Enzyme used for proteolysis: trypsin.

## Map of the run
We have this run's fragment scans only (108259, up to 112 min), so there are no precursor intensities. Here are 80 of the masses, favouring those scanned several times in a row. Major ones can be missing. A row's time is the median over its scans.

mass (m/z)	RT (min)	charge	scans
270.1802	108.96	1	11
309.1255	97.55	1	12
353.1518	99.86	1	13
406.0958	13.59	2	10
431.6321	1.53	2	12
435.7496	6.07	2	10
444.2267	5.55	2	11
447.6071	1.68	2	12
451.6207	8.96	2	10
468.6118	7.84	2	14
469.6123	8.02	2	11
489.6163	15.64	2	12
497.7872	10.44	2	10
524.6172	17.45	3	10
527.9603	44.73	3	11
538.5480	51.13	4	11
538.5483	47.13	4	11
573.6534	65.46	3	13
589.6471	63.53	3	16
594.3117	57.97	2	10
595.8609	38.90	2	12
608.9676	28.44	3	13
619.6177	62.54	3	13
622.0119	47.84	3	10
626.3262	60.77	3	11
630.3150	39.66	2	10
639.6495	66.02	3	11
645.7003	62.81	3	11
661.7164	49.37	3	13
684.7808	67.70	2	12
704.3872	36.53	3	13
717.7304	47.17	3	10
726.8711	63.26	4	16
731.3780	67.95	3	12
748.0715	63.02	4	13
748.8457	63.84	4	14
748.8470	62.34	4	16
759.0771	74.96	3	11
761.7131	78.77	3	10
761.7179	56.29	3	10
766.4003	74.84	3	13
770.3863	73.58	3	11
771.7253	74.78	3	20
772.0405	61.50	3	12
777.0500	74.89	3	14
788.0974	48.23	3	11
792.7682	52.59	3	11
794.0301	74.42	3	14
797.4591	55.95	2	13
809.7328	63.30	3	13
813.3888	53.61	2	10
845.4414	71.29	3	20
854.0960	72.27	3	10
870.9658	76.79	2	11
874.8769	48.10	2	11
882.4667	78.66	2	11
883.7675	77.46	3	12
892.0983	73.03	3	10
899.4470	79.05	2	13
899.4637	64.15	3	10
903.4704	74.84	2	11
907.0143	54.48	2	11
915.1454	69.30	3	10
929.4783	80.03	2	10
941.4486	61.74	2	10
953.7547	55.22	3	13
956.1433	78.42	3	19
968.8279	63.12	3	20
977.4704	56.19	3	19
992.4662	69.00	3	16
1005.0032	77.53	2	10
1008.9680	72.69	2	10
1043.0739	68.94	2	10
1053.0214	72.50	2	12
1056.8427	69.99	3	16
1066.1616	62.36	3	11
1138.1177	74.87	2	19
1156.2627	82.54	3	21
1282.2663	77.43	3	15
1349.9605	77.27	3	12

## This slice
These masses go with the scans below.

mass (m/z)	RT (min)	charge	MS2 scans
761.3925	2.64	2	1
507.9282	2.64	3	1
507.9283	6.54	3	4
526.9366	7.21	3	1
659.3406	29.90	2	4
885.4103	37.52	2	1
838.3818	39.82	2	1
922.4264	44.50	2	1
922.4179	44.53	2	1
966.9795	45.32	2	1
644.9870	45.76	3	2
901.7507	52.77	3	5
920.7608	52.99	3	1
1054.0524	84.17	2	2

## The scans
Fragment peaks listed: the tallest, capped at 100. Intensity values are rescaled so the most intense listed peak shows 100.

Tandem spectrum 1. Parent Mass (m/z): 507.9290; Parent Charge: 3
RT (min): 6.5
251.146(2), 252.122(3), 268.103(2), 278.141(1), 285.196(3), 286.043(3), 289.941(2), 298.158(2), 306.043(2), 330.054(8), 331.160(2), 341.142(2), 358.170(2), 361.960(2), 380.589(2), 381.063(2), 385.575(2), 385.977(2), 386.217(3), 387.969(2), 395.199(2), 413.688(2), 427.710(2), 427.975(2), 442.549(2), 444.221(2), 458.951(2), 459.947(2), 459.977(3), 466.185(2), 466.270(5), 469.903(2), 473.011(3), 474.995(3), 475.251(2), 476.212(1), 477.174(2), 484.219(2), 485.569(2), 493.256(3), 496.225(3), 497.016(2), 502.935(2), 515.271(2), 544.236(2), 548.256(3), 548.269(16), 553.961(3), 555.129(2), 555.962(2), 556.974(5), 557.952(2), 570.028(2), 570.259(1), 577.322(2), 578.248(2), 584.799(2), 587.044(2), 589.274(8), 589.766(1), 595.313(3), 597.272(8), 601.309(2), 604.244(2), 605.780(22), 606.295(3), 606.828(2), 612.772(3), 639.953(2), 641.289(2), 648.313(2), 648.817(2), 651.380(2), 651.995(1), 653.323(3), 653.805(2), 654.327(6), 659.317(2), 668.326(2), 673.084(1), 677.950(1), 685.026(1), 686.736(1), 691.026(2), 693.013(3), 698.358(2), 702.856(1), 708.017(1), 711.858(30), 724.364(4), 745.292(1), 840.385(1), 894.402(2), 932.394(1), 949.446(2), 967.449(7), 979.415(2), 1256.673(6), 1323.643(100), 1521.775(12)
Identified fragments: y10 at 1323.643; y11++ at 711.858; y9++ at 605.780; y8++ at 548.269; prec at 1521.775; y9-NH3++ at 597.272; y7 at 967.449; y3 at 466.270; y5 at 724.364; y10-H2O++ at 653.323; y4 at 595.313; y4++ at 298.158; internal DKN at 358.170; b6-H2O at 651.380; internal EEYR at 578.248; y10-NH3++ at 653.805; y7++ at 484.219; y7-H2O at 949.446; y11-H2O++ at 702.856
Proposed sequence: VVIDKNEEEYRK, probability 0.99

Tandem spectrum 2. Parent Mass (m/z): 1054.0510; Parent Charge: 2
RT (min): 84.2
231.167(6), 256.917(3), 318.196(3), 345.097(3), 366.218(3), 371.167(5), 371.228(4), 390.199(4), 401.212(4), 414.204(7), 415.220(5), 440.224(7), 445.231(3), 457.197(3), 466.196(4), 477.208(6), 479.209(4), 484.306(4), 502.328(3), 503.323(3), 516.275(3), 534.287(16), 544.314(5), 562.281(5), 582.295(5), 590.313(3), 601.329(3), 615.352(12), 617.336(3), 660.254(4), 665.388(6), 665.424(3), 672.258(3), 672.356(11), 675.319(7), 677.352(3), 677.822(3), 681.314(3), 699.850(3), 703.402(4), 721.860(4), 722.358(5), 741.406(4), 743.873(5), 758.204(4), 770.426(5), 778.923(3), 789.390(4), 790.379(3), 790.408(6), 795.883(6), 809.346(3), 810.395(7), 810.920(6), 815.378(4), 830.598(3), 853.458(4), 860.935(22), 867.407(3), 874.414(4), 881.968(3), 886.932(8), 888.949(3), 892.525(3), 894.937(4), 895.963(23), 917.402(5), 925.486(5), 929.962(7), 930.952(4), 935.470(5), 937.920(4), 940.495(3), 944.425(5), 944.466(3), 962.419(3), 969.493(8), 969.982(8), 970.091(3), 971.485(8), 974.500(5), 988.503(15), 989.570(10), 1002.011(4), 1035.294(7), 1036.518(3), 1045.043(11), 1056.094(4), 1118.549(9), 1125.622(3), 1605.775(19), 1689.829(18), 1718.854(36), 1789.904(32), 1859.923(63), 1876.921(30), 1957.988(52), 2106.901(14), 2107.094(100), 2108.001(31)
Identified fragments: prec at 2107.094; b18-NH3 at 1859.923; b19-H2O at 1957.988; b16 at 1718.854; b17 at 1789.904; b18 at 1876.921; b15 at 1605.775; b19++ at 988.503; prec-H2O++ at 1045.043; y10 at 989.570; b10 at 1118.549; b17-NH3++ at 886.932; b18-H2O++ at 929.962; b6 at 675.319; internal ERPG at 440.224; y2 at 231.167; y6 at 665.388; b14++ iso1 at 722.358; b9-H2O at 944.425; y5-H2O at 484.306; b14++ at 721.860; y4-H2O at 371.228; b8-H2O at 815.378; internal PGAVYL at 601.329; b9 at 962.419; y5 at 502.328; y9 at 892.525
Proposed sequence: AVWGFNGTERPGAVYLASVL, probability 0.99

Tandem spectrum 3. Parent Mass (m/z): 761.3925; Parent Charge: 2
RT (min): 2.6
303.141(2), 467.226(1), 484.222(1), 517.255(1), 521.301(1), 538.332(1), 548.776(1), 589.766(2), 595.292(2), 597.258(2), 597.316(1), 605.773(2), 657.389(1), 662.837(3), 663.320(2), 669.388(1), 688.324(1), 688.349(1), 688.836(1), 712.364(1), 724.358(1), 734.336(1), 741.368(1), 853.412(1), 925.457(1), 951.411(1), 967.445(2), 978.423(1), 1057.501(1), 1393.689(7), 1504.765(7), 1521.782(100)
Same neutral mass as scan 1, in a different charge state, but 4 min earlier. The peaks in common include that scan's y5, y7 and y7++.
Identified fragments: prec at 1521.782; y7 at 967.445; b6 at 669.388; y6 at 853.412; y7++ at 484.222; b11++ at 688.349; b5-NH3 at 538.332; y5 at 724.358
Proposed sequence: VVIDKNEEEYRK, probability 0.90

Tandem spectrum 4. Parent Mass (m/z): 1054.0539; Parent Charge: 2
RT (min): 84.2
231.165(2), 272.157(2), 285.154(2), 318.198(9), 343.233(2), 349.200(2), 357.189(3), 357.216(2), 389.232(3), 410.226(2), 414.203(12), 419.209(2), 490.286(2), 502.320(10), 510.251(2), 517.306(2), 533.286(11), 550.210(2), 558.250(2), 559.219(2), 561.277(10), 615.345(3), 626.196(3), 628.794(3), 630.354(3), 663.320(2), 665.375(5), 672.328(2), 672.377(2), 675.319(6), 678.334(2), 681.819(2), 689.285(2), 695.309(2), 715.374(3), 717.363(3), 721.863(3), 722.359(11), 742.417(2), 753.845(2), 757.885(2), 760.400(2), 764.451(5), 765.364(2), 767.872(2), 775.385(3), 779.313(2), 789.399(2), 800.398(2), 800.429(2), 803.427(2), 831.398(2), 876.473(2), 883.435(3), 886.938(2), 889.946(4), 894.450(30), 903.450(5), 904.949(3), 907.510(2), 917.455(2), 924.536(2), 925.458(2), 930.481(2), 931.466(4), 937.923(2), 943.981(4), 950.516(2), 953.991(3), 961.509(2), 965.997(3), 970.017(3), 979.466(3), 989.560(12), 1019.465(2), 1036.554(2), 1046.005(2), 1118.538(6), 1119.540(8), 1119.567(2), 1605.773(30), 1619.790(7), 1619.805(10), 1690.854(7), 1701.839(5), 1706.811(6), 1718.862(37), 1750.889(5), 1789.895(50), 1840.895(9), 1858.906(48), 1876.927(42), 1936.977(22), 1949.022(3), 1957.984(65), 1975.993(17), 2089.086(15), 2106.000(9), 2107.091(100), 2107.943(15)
The same precursor as scan 2 and at about the same time. Shared peaks include scan 2's b15, b16, b17, b18, y2, y5, y6 and y10.
Identified fragments: prec at 2107.091; b19-H2O at 1957.984; b17 at 1789.895; b18-H2O at 1858.906; b18 at 1876.927; b16 at 1718.862; b15 at 1605.773; y18 at 1936.977; b19 at 1975.993; b4 at 414.203; y10 at 989.560; a5 at 533.286; b5 at 561.277; y5 at 502.320; y3 at 318.198; a16 at 1690.854; b6 at 675.319; b10 at 1118.538; y7 at 764.451; y6 at 665.375; y17 at 1750.889; b16-NH3 at 1701.839; b14++ at 721.863; y4 at 389.232; b3 at 357.189; b17-NH3++ at 886.938; internal LAS at 272.157; y2 at 231.165; b13-H2O++ at 663.320; b13++ at 672.328
Proposed sequence: AVWGFNGTERPGAVYLASVL, probability 0.99

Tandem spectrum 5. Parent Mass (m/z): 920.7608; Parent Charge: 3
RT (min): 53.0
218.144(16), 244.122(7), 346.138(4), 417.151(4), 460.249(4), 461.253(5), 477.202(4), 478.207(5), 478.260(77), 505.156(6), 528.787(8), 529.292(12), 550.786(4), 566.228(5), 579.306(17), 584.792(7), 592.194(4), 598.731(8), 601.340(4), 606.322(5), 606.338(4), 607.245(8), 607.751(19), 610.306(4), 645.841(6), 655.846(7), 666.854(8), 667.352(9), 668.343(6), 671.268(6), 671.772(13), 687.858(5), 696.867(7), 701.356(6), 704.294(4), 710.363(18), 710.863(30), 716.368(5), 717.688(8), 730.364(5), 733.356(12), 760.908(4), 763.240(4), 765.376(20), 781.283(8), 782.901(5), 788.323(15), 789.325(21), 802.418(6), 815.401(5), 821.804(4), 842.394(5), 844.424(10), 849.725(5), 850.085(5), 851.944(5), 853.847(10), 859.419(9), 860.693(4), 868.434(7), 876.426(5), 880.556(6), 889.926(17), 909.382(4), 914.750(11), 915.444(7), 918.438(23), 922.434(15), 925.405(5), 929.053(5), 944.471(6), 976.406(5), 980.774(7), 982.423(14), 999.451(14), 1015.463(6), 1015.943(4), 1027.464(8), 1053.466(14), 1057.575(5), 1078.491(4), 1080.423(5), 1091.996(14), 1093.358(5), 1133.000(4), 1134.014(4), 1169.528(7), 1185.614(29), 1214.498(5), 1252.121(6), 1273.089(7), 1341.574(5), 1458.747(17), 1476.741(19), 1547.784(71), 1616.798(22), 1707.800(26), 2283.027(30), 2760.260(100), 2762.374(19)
Identified fragments: prec at 2760.260; y4 at 478.260; b14 at 1547.784; b12++ iso1 at 710.863; b21 at 2283.027; b10 at 1185.614; b15 at 1707.800; b17++ at 918.438; y7 at 765.376; b13 at 1476.741; b12++ at 710.363; b13-H2O at 1458.747; b16++ at 889.926; y5 at 579.306; y15++ at 788.323; y10 at 1053.466; y9 at 982.423; b6 at 733.356; prec-H2O+++ at 914.750; b11++ iso1 at 667.352; b9++ at 528.787; y11-NH3++ at 598.731; y11++ at 607.245; b11++ at 666.854; b10-NH3++ at 584.792; y13++ at 671.268; b12-H2O++ at 701.356; y8 at 925.405; y13 at 1341.574; b13-NH3++ at 730.364; y21-NH3++ at 1134.014; b4 at 477.202; y17++ at 909.382; y4-H2O at 460.249; y20++ at 1078.491; b21-H2O++ at 1133.000
Proposed sequence: (cam)-GSQFKQPLLEFSGAC(cam)AGC(cam)GETPYAK, probability 0.50

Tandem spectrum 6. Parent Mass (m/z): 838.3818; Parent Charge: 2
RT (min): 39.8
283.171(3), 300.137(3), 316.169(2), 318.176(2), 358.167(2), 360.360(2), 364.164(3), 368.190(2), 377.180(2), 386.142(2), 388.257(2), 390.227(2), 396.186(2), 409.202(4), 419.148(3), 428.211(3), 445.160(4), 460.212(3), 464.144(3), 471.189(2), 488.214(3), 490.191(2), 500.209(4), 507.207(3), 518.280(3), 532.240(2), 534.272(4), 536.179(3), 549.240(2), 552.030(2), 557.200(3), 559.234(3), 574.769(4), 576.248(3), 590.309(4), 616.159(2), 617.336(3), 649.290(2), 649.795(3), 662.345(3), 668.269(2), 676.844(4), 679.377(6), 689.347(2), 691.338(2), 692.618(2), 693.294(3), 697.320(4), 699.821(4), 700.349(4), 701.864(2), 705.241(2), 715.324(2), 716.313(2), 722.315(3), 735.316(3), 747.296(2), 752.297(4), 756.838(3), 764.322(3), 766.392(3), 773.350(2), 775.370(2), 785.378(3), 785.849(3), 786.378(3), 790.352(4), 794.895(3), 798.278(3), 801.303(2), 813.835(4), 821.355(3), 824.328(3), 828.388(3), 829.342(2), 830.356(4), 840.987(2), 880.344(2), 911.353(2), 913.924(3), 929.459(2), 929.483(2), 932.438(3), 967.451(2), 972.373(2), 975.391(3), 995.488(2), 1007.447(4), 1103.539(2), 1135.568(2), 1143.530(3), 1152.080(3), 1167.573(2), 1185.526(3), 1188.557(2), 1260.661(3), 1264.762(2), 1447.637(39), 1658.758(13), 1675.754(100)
Identified fragments: none
Proposed sequence: no peptide assigned

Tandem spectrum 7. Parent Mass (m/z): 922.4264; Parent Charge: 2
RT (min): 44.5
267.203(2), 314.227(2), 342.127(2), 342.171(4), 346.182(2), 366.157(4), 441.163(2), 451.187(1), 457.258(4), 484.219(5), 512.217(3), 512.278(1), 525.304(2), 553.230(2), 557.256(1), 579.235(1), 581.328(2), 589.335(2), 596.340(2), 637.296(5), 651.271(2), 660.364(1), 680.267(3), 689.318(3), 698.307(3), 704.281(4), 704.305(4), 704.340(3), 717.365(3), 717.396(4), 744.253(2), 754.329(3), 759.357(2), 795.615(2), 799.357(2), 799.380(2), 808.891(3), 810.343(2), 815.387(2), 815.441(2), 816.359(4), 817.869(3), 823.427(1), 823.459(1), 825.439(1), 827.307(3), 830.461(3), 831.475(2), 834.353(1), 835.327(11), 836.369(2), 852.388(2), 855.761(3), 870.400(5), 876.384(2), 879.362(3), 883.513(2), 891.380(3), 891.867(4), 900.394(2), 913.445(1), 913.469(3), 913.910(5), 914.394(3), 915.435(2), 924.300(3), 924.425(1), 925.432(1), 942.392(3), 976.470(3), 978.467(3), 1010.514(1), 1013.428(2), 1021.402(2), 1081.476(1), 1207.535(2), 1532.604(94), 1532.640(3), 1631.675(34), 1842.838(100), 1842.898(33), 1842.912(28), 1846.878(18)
Identified fragments: y14 at 1532.604; y15 at 1631.675; y7 at 835.327; prec-NH3++ at 913.910; y15++ at 816.359; y6 at 704.305; b6 at 581.328; y3 at 346.182; y8 at 1021.402; b9 at 823.427
Proposed sequence: VIVPDGNGAWMDNEGNR, probability 0.90

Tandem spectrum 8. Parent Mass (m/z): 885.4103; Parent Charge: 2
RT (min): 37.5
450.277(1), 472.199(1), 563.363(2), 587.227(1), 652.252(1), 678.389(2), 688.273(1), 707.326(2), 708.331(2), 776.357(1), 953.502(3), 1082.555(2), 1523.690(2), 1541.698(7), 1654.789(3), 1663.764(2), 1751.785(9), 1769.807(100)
Identified fragments: prec at 1769.807; y13 at 1541.698; y8 at 953.502; y14 at 1654.789; y13-H2O at 1523.690; y5 at 678.389; y4 at 563.363; y9 at 1082.555; y12++ at 707.326; b6 at 688.273; b4 at 472.199; b5 at 587.227; y3 at 450.277
Proposed sequence: DIQDDTESTSDLFKR, probability 0.99

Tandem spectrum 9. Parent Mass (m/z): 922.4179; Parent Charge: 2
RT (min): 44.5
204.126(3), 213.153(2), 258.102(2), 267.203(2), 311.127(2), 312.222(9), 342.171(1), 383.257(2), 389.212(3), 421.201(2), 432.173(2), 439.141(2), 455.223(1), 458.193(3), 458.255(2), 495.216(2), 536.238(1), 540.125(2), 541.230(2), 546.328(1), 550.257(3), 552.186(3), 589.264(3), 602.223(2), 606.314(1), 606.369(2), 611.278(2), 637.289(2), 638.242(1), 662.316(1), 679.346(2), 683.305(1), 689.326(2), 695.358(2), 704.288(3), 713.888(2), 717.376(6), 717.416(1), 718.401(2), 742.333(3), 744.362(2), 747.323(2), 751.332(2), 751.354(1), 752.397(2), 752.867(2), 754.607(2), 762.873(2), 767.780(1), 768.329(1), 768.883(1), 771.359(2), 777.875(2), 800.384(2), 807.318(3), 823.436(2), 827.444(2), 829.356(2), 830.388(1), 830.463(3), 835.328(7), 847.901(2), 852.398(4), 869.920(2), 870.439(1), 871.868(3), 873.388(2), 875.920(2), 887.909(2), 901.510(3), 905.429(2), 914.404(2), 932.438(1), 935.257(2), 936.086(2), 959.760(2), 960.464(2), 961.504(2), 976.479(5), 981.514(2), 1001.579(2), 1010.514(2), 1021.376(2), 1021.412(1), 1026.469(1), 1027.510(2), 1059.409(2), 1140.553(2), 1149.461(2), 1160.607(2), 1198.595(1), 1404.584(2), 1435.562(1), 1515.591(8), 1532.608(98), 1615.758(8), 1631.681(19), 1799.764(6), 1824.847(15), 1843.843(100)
The same precursor as scan 7 and at about the same time. Recurring here: that scan's b9, y6, y7, y8, y14 and y15.
Identified fragments: y14 at 1532.608; y15 at 1631.681; b3 at 312.222; y14-NH3 at 1515.591; y7 at 835.328; y5 at 589.264; y6 at 704.288; y4-NH3 at 458.193; b9 at 823.436; b8 at 752.397; b7 at 695.358; b11 at 1140.553; y10 at 1149.461; y8 at 1021.412; y13 at 1435.562
Proposed sequence: VIVPDGNGAWMDNEGNR, probability 0.99
Probably co-isolated: NLNPDEC(cam)VALGASIQGGK (2+), giving y4 at 389.212; y9 at 830.463; y10 at 901.510; y12 at 1160.607; y16 at 1615.758

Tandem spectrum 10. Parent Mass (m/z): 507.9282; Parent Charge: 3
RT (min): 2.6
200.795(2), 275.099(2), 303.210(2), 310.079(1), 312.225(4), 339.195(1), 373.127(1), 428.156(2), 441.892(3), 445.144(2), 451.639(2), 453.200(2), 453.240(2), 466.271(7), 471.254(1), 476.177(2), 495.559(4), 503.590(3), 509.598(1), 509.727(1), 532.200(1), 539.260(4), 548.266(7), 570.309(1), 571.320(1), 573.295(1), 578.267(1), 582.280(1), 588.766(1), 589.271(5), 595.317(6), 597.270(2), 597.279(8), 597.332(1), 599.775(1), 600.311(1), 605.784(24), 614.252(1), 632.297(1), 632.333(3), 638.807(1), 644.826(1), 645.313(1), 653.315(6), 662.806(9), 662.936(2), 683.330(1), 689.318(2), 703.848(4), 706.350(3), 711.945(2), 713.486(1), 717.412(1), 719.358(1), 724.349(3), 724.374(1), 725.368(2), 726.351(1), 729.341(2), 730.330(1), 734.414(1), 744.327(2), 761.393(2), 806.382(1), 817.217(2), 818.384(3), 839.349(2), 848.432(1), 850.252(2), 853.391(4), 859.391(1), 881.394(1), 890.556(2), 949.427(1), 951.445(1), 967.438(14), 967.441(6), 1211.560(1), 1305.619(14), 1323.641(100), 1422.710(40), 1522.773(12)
The same precursor as scan 1, but 4 min earlier. Shared peaks include that scan's y3, y4, y5, y7, y8++, y9++ and y10.
Identified fragments: y10 at 1323.641; y11 at 1422.710; y9++ at 605.784; y10-H2O at 1305.619; y9-NH3++ at 597.279; y3 at 466.271; y8++ at 548.266; y7 at 967.441; y4 at 595.317; y10-H2O++ at 653.315; y8-H2O++ at 539.260; b3 at 312.225; y6 at 853.391; y5-H2O at 706.350; y5 at 724.349; prec++ at 761.393; y2 at 303.210; internal IDKN at 471.254; y7-H2O at 949.427
Proposed sequence: VVIDKNEEEYRK, probability 0.99

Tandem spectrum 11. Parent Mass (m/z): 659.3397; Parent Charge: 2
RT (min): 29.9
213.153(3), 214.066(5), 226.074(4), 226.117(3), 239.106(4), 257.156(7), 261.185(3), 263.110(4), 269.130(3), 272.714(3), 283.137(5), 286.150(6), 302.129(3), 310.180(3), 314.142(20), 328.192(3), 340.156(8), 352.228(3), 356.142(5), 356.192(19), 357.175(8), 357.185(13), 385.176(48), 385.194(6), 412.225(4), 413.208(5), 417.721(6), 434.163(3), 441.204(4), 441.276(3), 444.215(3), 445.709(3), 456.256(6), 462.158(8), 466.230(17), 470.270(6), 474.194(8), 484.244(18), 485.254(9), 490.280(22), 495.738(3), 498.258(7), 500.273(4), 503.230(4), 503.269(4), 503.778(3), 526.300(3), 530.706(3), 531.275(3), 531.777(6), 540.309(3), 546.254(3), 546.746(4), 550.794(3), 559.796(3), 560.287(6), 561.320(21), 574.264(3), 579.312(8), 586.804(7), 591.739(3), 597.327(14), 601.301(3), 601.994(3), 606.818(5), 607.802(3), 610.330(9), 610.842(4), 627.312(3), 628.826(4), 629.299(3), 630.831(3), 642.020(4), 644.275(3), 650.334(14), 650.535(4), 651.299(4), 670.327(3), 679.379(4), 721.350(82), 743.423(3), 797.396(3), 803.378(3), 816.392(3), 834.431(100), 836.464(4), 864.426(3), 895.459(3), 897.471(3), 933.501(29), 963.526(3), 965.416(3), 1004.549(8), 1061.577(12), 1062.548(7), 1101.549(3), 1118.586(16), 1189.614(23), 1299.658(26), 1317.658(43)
Identified fragments: y7 at 834.431; y6 at 721.350; b6 at 385.176; y8 at 933.501; y12 at 1189.614; y4 at 490.280; y5 at 561.320; b5 at 314.142; b7 at 484.244; b7-H2O at 466.230; y11 at 1118.586; b8 at 597.327; prec-H2O++ at 650.334; a6 at 357.185; y10 at 1061.577; y9 at 1004.549; b8-H2O at 579.312; y12-NH3++ at 586.804; a5 at 286.150; a7 at 456.256; y7++ at 417.721; y13++ at 630.831; y11-NH3 at 1101.549; y11-H2O++ at 550.794; y11++ at 559.796; y10++ at 531.275
Proposed sequence: GAAGGAVLC(cam)AETLK, probability 0.99

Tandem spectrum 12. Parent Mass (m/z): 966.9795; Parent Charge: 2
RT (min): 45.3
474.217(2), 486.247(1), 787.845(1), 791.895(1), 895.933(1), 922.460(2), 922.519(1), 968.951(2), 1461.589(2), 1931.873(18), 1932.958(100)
Identified fragments: prec at 1932.958; y8 at 922.519; b14++ at 787.845
Proposed sequence: YSGTEVKMDGTEYIIVK, probability 0.60

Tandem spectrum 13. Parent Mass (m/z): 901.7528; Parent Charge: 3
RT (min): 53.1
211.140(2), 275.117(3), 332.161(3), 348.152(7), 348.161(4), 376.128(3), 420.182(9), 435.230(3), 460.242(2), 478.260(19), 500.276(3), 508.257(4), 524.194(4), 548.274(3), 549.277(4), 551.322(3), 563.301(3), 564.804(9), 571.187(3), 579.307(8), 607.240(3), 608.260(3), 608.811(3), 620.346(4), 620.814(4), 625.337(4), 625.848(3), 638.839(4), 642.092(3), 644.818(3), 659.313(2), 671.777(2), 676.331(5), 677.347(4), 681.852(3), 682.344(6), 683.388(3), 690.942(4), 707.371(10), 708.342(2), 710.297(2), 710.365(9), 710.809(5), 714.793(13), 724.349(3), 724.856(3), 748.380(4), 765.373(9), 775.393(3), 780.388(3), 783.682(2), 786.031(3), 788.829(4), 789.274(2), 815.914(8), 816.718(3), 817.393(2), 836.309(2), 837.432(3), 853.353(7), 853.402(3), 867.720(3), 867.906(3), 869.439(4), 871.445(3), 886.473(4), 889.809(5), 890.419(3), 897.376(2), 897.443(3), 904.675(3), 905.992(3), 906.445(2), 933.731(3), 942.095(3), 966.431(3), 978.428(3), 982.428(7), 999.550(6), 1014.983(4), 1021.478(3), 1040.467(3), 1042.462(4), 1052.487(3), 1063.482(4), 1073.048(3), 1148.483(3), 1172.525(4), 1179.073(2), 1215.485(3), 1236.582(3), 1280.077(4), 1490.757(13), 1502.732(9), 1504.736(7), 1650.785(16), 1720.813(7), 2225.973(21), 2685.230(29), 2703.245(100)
Identified fragments: prec at 2703.245; b21 at 2225.973; y4 at 478.260; b15 at 1650.785; b14 at 1490.757; y14++ at 714.793; y7 at 765.373; b4 at 420.182; b10++ at 564.804; b13++ at 710.365; y5 at 579.307; y9 at 982.428; b9 at 999.550; b6 at 676.331; b8-NH3 at 869.439; y23++ at 1280.077; b8 at 886.473; b12++ at 681.852; b9++ at 500.276; b5 at 548.274; internal SGAC(cam) at 376.128; b8-NH3++ at 435.230; y11++ at 607.240; b6-NH3 at 659.313; y6 at 708.342; b15-NH3++ at 817.393
Proposed sequence: GSQFKQPLLEFSGAC(cam)AGC(cam)GETPYAK, probability 0.99

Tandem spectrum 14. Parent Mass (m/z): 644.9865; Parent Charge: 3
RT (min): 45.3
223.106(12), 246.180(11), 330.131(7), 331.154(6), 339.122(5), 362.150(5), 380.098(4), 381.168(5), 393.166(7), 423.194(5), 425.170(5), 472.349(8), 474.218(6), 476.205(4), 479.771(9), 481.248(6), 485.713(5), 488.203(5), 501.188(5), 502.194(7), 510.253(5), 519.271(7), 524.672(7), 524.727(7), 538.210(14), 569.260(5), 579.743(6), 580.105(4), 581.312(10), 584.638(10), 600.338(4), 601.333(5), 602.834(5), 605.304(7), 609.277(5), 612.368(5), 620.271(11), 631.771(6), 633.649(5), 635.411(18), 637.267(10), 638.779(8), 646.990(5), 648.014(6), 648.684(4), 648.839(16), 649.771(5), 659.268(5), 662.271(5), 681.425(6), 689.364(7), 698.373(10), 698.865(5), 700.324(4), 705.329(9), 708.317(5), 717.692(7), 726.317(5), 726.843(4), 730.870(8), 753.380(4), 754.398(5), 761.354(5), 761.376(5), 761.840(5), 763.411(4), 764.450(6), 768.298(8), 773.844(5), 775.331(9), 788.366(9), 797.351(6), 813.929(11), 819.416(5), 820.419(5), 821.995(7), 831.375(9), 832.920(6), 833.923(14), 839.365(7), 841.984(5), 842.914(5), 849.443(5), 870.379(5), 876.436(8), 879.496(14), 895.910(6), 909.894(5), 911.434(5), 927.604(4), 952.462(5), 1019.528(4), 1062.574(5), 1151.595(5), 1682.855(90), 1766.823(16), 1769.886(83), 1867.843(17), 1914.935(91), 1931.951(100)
Identified fragments: y15 at 1682.855; y16 at 1769.886; y5 at 635.411; y11++ at 648.839; b5 at 538.210; a2 at 223.106; y2 at 246.180; y12++ at 698.373; b6 at 637.267; y4 at 472.349; y16-H2O++ at 876.436; y9++ at 519.271; y12-H2O++ at 689.364; y15-H2O++ at 832.920; y6 at 764.450; b12++ at 649.771; y13-NH3++ at 754.398; y9-H2O at 1019.528
Proposed sequence: YSGTEVKMDGTEYIIVK, probability 0.99

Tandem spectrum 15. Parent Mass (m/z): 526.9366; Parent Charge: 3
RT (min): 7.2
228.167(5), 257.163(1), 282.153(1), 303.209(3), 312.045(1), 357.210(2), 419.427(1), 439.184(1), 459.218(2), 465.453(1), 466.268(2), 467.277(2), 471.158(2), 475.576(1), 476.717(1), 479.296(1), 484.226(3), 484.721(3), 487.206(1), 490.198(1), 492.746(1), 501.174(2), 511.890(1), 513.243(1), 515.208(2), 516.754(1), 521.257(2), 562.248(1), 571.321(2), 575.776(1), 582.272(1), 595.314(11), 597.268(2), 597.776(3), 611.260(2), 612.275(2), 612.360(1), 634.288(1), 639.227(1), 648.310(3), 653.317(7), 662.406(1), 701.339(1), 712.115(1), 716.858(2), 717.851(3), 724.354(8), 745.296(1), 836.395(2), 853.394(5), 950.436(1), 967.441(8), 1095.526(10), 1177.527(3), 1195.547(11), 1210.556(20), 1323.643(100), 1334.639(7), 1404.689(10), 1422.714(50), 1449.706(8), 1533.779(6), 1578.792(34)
Relative to scan 3, the neutral mass is about 57.02 Da heavier. Recurring here: that scan's y5, y6, y7 and y7++. Shifted by that mass, divided by the ion's charge: scan 3's b11++ to 716.858.
Identified fragments: y10 at 1323.643; y11 at 1422.714; prec at 1578.792; y9 at 1210.556; y4 at 595.314; y11-H2O at 1404.689; y8 at 1095.526; y5 at 724.354; y7 at 967.441; y10-H2O++ at 653.317; a2 at 228.167; y6 at 853.394; y2 at 303.209; y7++ at 484.226; y9-NH3++ at 597.268; internal IDK at 357.210; prec-NH3+++ at 521.257; b4-H2O at 466.268; b11++ at 716.858; b5 at 612.360; internal DKNE at 487.206; b8++ at 492.746
Proposed sequence: (cam)-VVIDKNEEEYRK, probability 0.85

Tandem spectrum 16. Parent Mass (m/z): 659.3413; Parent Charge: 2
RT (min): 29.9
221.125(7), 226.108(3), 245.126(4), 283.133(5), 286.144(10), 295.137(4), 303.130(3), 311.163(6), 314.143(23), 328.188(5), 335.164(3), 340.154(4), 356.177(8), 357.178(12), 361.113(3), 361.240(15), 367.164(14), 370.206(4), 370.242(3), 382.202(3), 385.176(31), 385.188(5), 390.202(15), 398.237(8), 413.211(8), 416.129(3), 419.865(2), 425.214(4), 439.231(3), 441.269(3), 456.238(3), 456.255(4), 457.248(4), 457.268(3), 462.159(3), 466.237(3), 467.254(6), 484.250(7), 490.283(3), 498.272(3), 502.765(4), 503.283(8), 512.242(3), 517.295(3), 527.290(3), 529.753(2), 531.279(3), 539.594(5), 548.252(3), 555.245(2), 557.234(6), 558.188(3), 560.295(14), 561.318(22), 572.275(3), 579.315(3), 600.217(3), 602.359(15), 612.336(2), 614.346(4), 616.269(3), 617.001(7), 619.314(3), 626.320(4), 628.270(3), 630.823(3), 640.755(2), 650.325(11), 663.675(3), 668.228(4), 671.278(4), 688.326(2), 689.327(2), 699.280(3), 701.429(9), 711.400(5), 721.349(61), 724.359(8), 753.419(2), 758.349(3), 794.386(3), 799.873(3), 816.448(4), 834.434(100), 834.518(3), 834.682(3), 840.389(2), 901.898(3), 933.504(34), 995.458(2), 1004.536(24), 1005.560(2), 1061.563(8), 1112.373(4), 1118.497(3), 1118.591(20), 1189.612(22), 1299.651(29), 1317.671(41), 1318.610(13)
The same precursor as scan 11 and at about the same time. The peaks in common include scan 11's y7, y8, y9, y10, y10++, y11, y12 and y13++.
Identified fragments: y7 at 834.434; y6 at 721.349; prec at 1317.671; y8 at 933.504; y9 at 1004.536; b5 at 314.143; y5 at 561.318; y12 at 1189.612; y11 at 1118.591; y3 at 361.240; b6-H2O at 367.164; prec-H2O++ at 650.325; y10 at 1061.563; b7 at 484.250; y8++ at 467.254; b6 at 385.188; y9++ at 502.765; a7 at 456.255; y4 at 490.283; b8-H2O at 579.315; internal C(cam)AE at 361.113; y10++ at 531.279; y13++ at 630.823; internal C(cam)AET at 462.159; b7-H2O at 466.237
Proposed sequence: GAAGGAVLC(cam)AETLK, probability 0.99

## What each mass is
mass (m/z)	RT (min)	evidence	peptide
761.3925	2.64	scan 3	VVIDKNEEEYRK
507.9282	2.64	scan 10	VVIDKNEEEYRK
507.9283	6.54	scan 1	VVIDKNEEEYRK
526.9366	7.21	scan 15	(cam)-VVIDKNEEEYRK
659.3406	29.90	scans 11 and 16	GAAGGAVLC(cam)AETLK
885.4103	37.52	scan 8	DIQDDTESTSDLFKR
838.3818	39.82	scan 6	no label
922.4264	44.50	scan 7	VIVPDGNGAWMDNEGNR
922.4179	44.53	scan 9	VIVPDGNGAWMDNEGNR
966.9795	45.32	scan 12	YSGTEVKMDGTEYIIVK (uncertain)
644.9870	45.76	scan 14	YSGTEVKMDGTEYIIVK
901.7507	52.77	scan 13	GSQFKQPLLEFSGAC(cam)AGC(cam)GETPYAK
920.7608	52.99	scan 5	(cam)-GSQFKQPLLEFSGAC(cam)AGC(cam)GETPYAK (only a guess)
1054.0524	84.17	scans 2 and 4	AVWGFNGTERPGAVYLASVL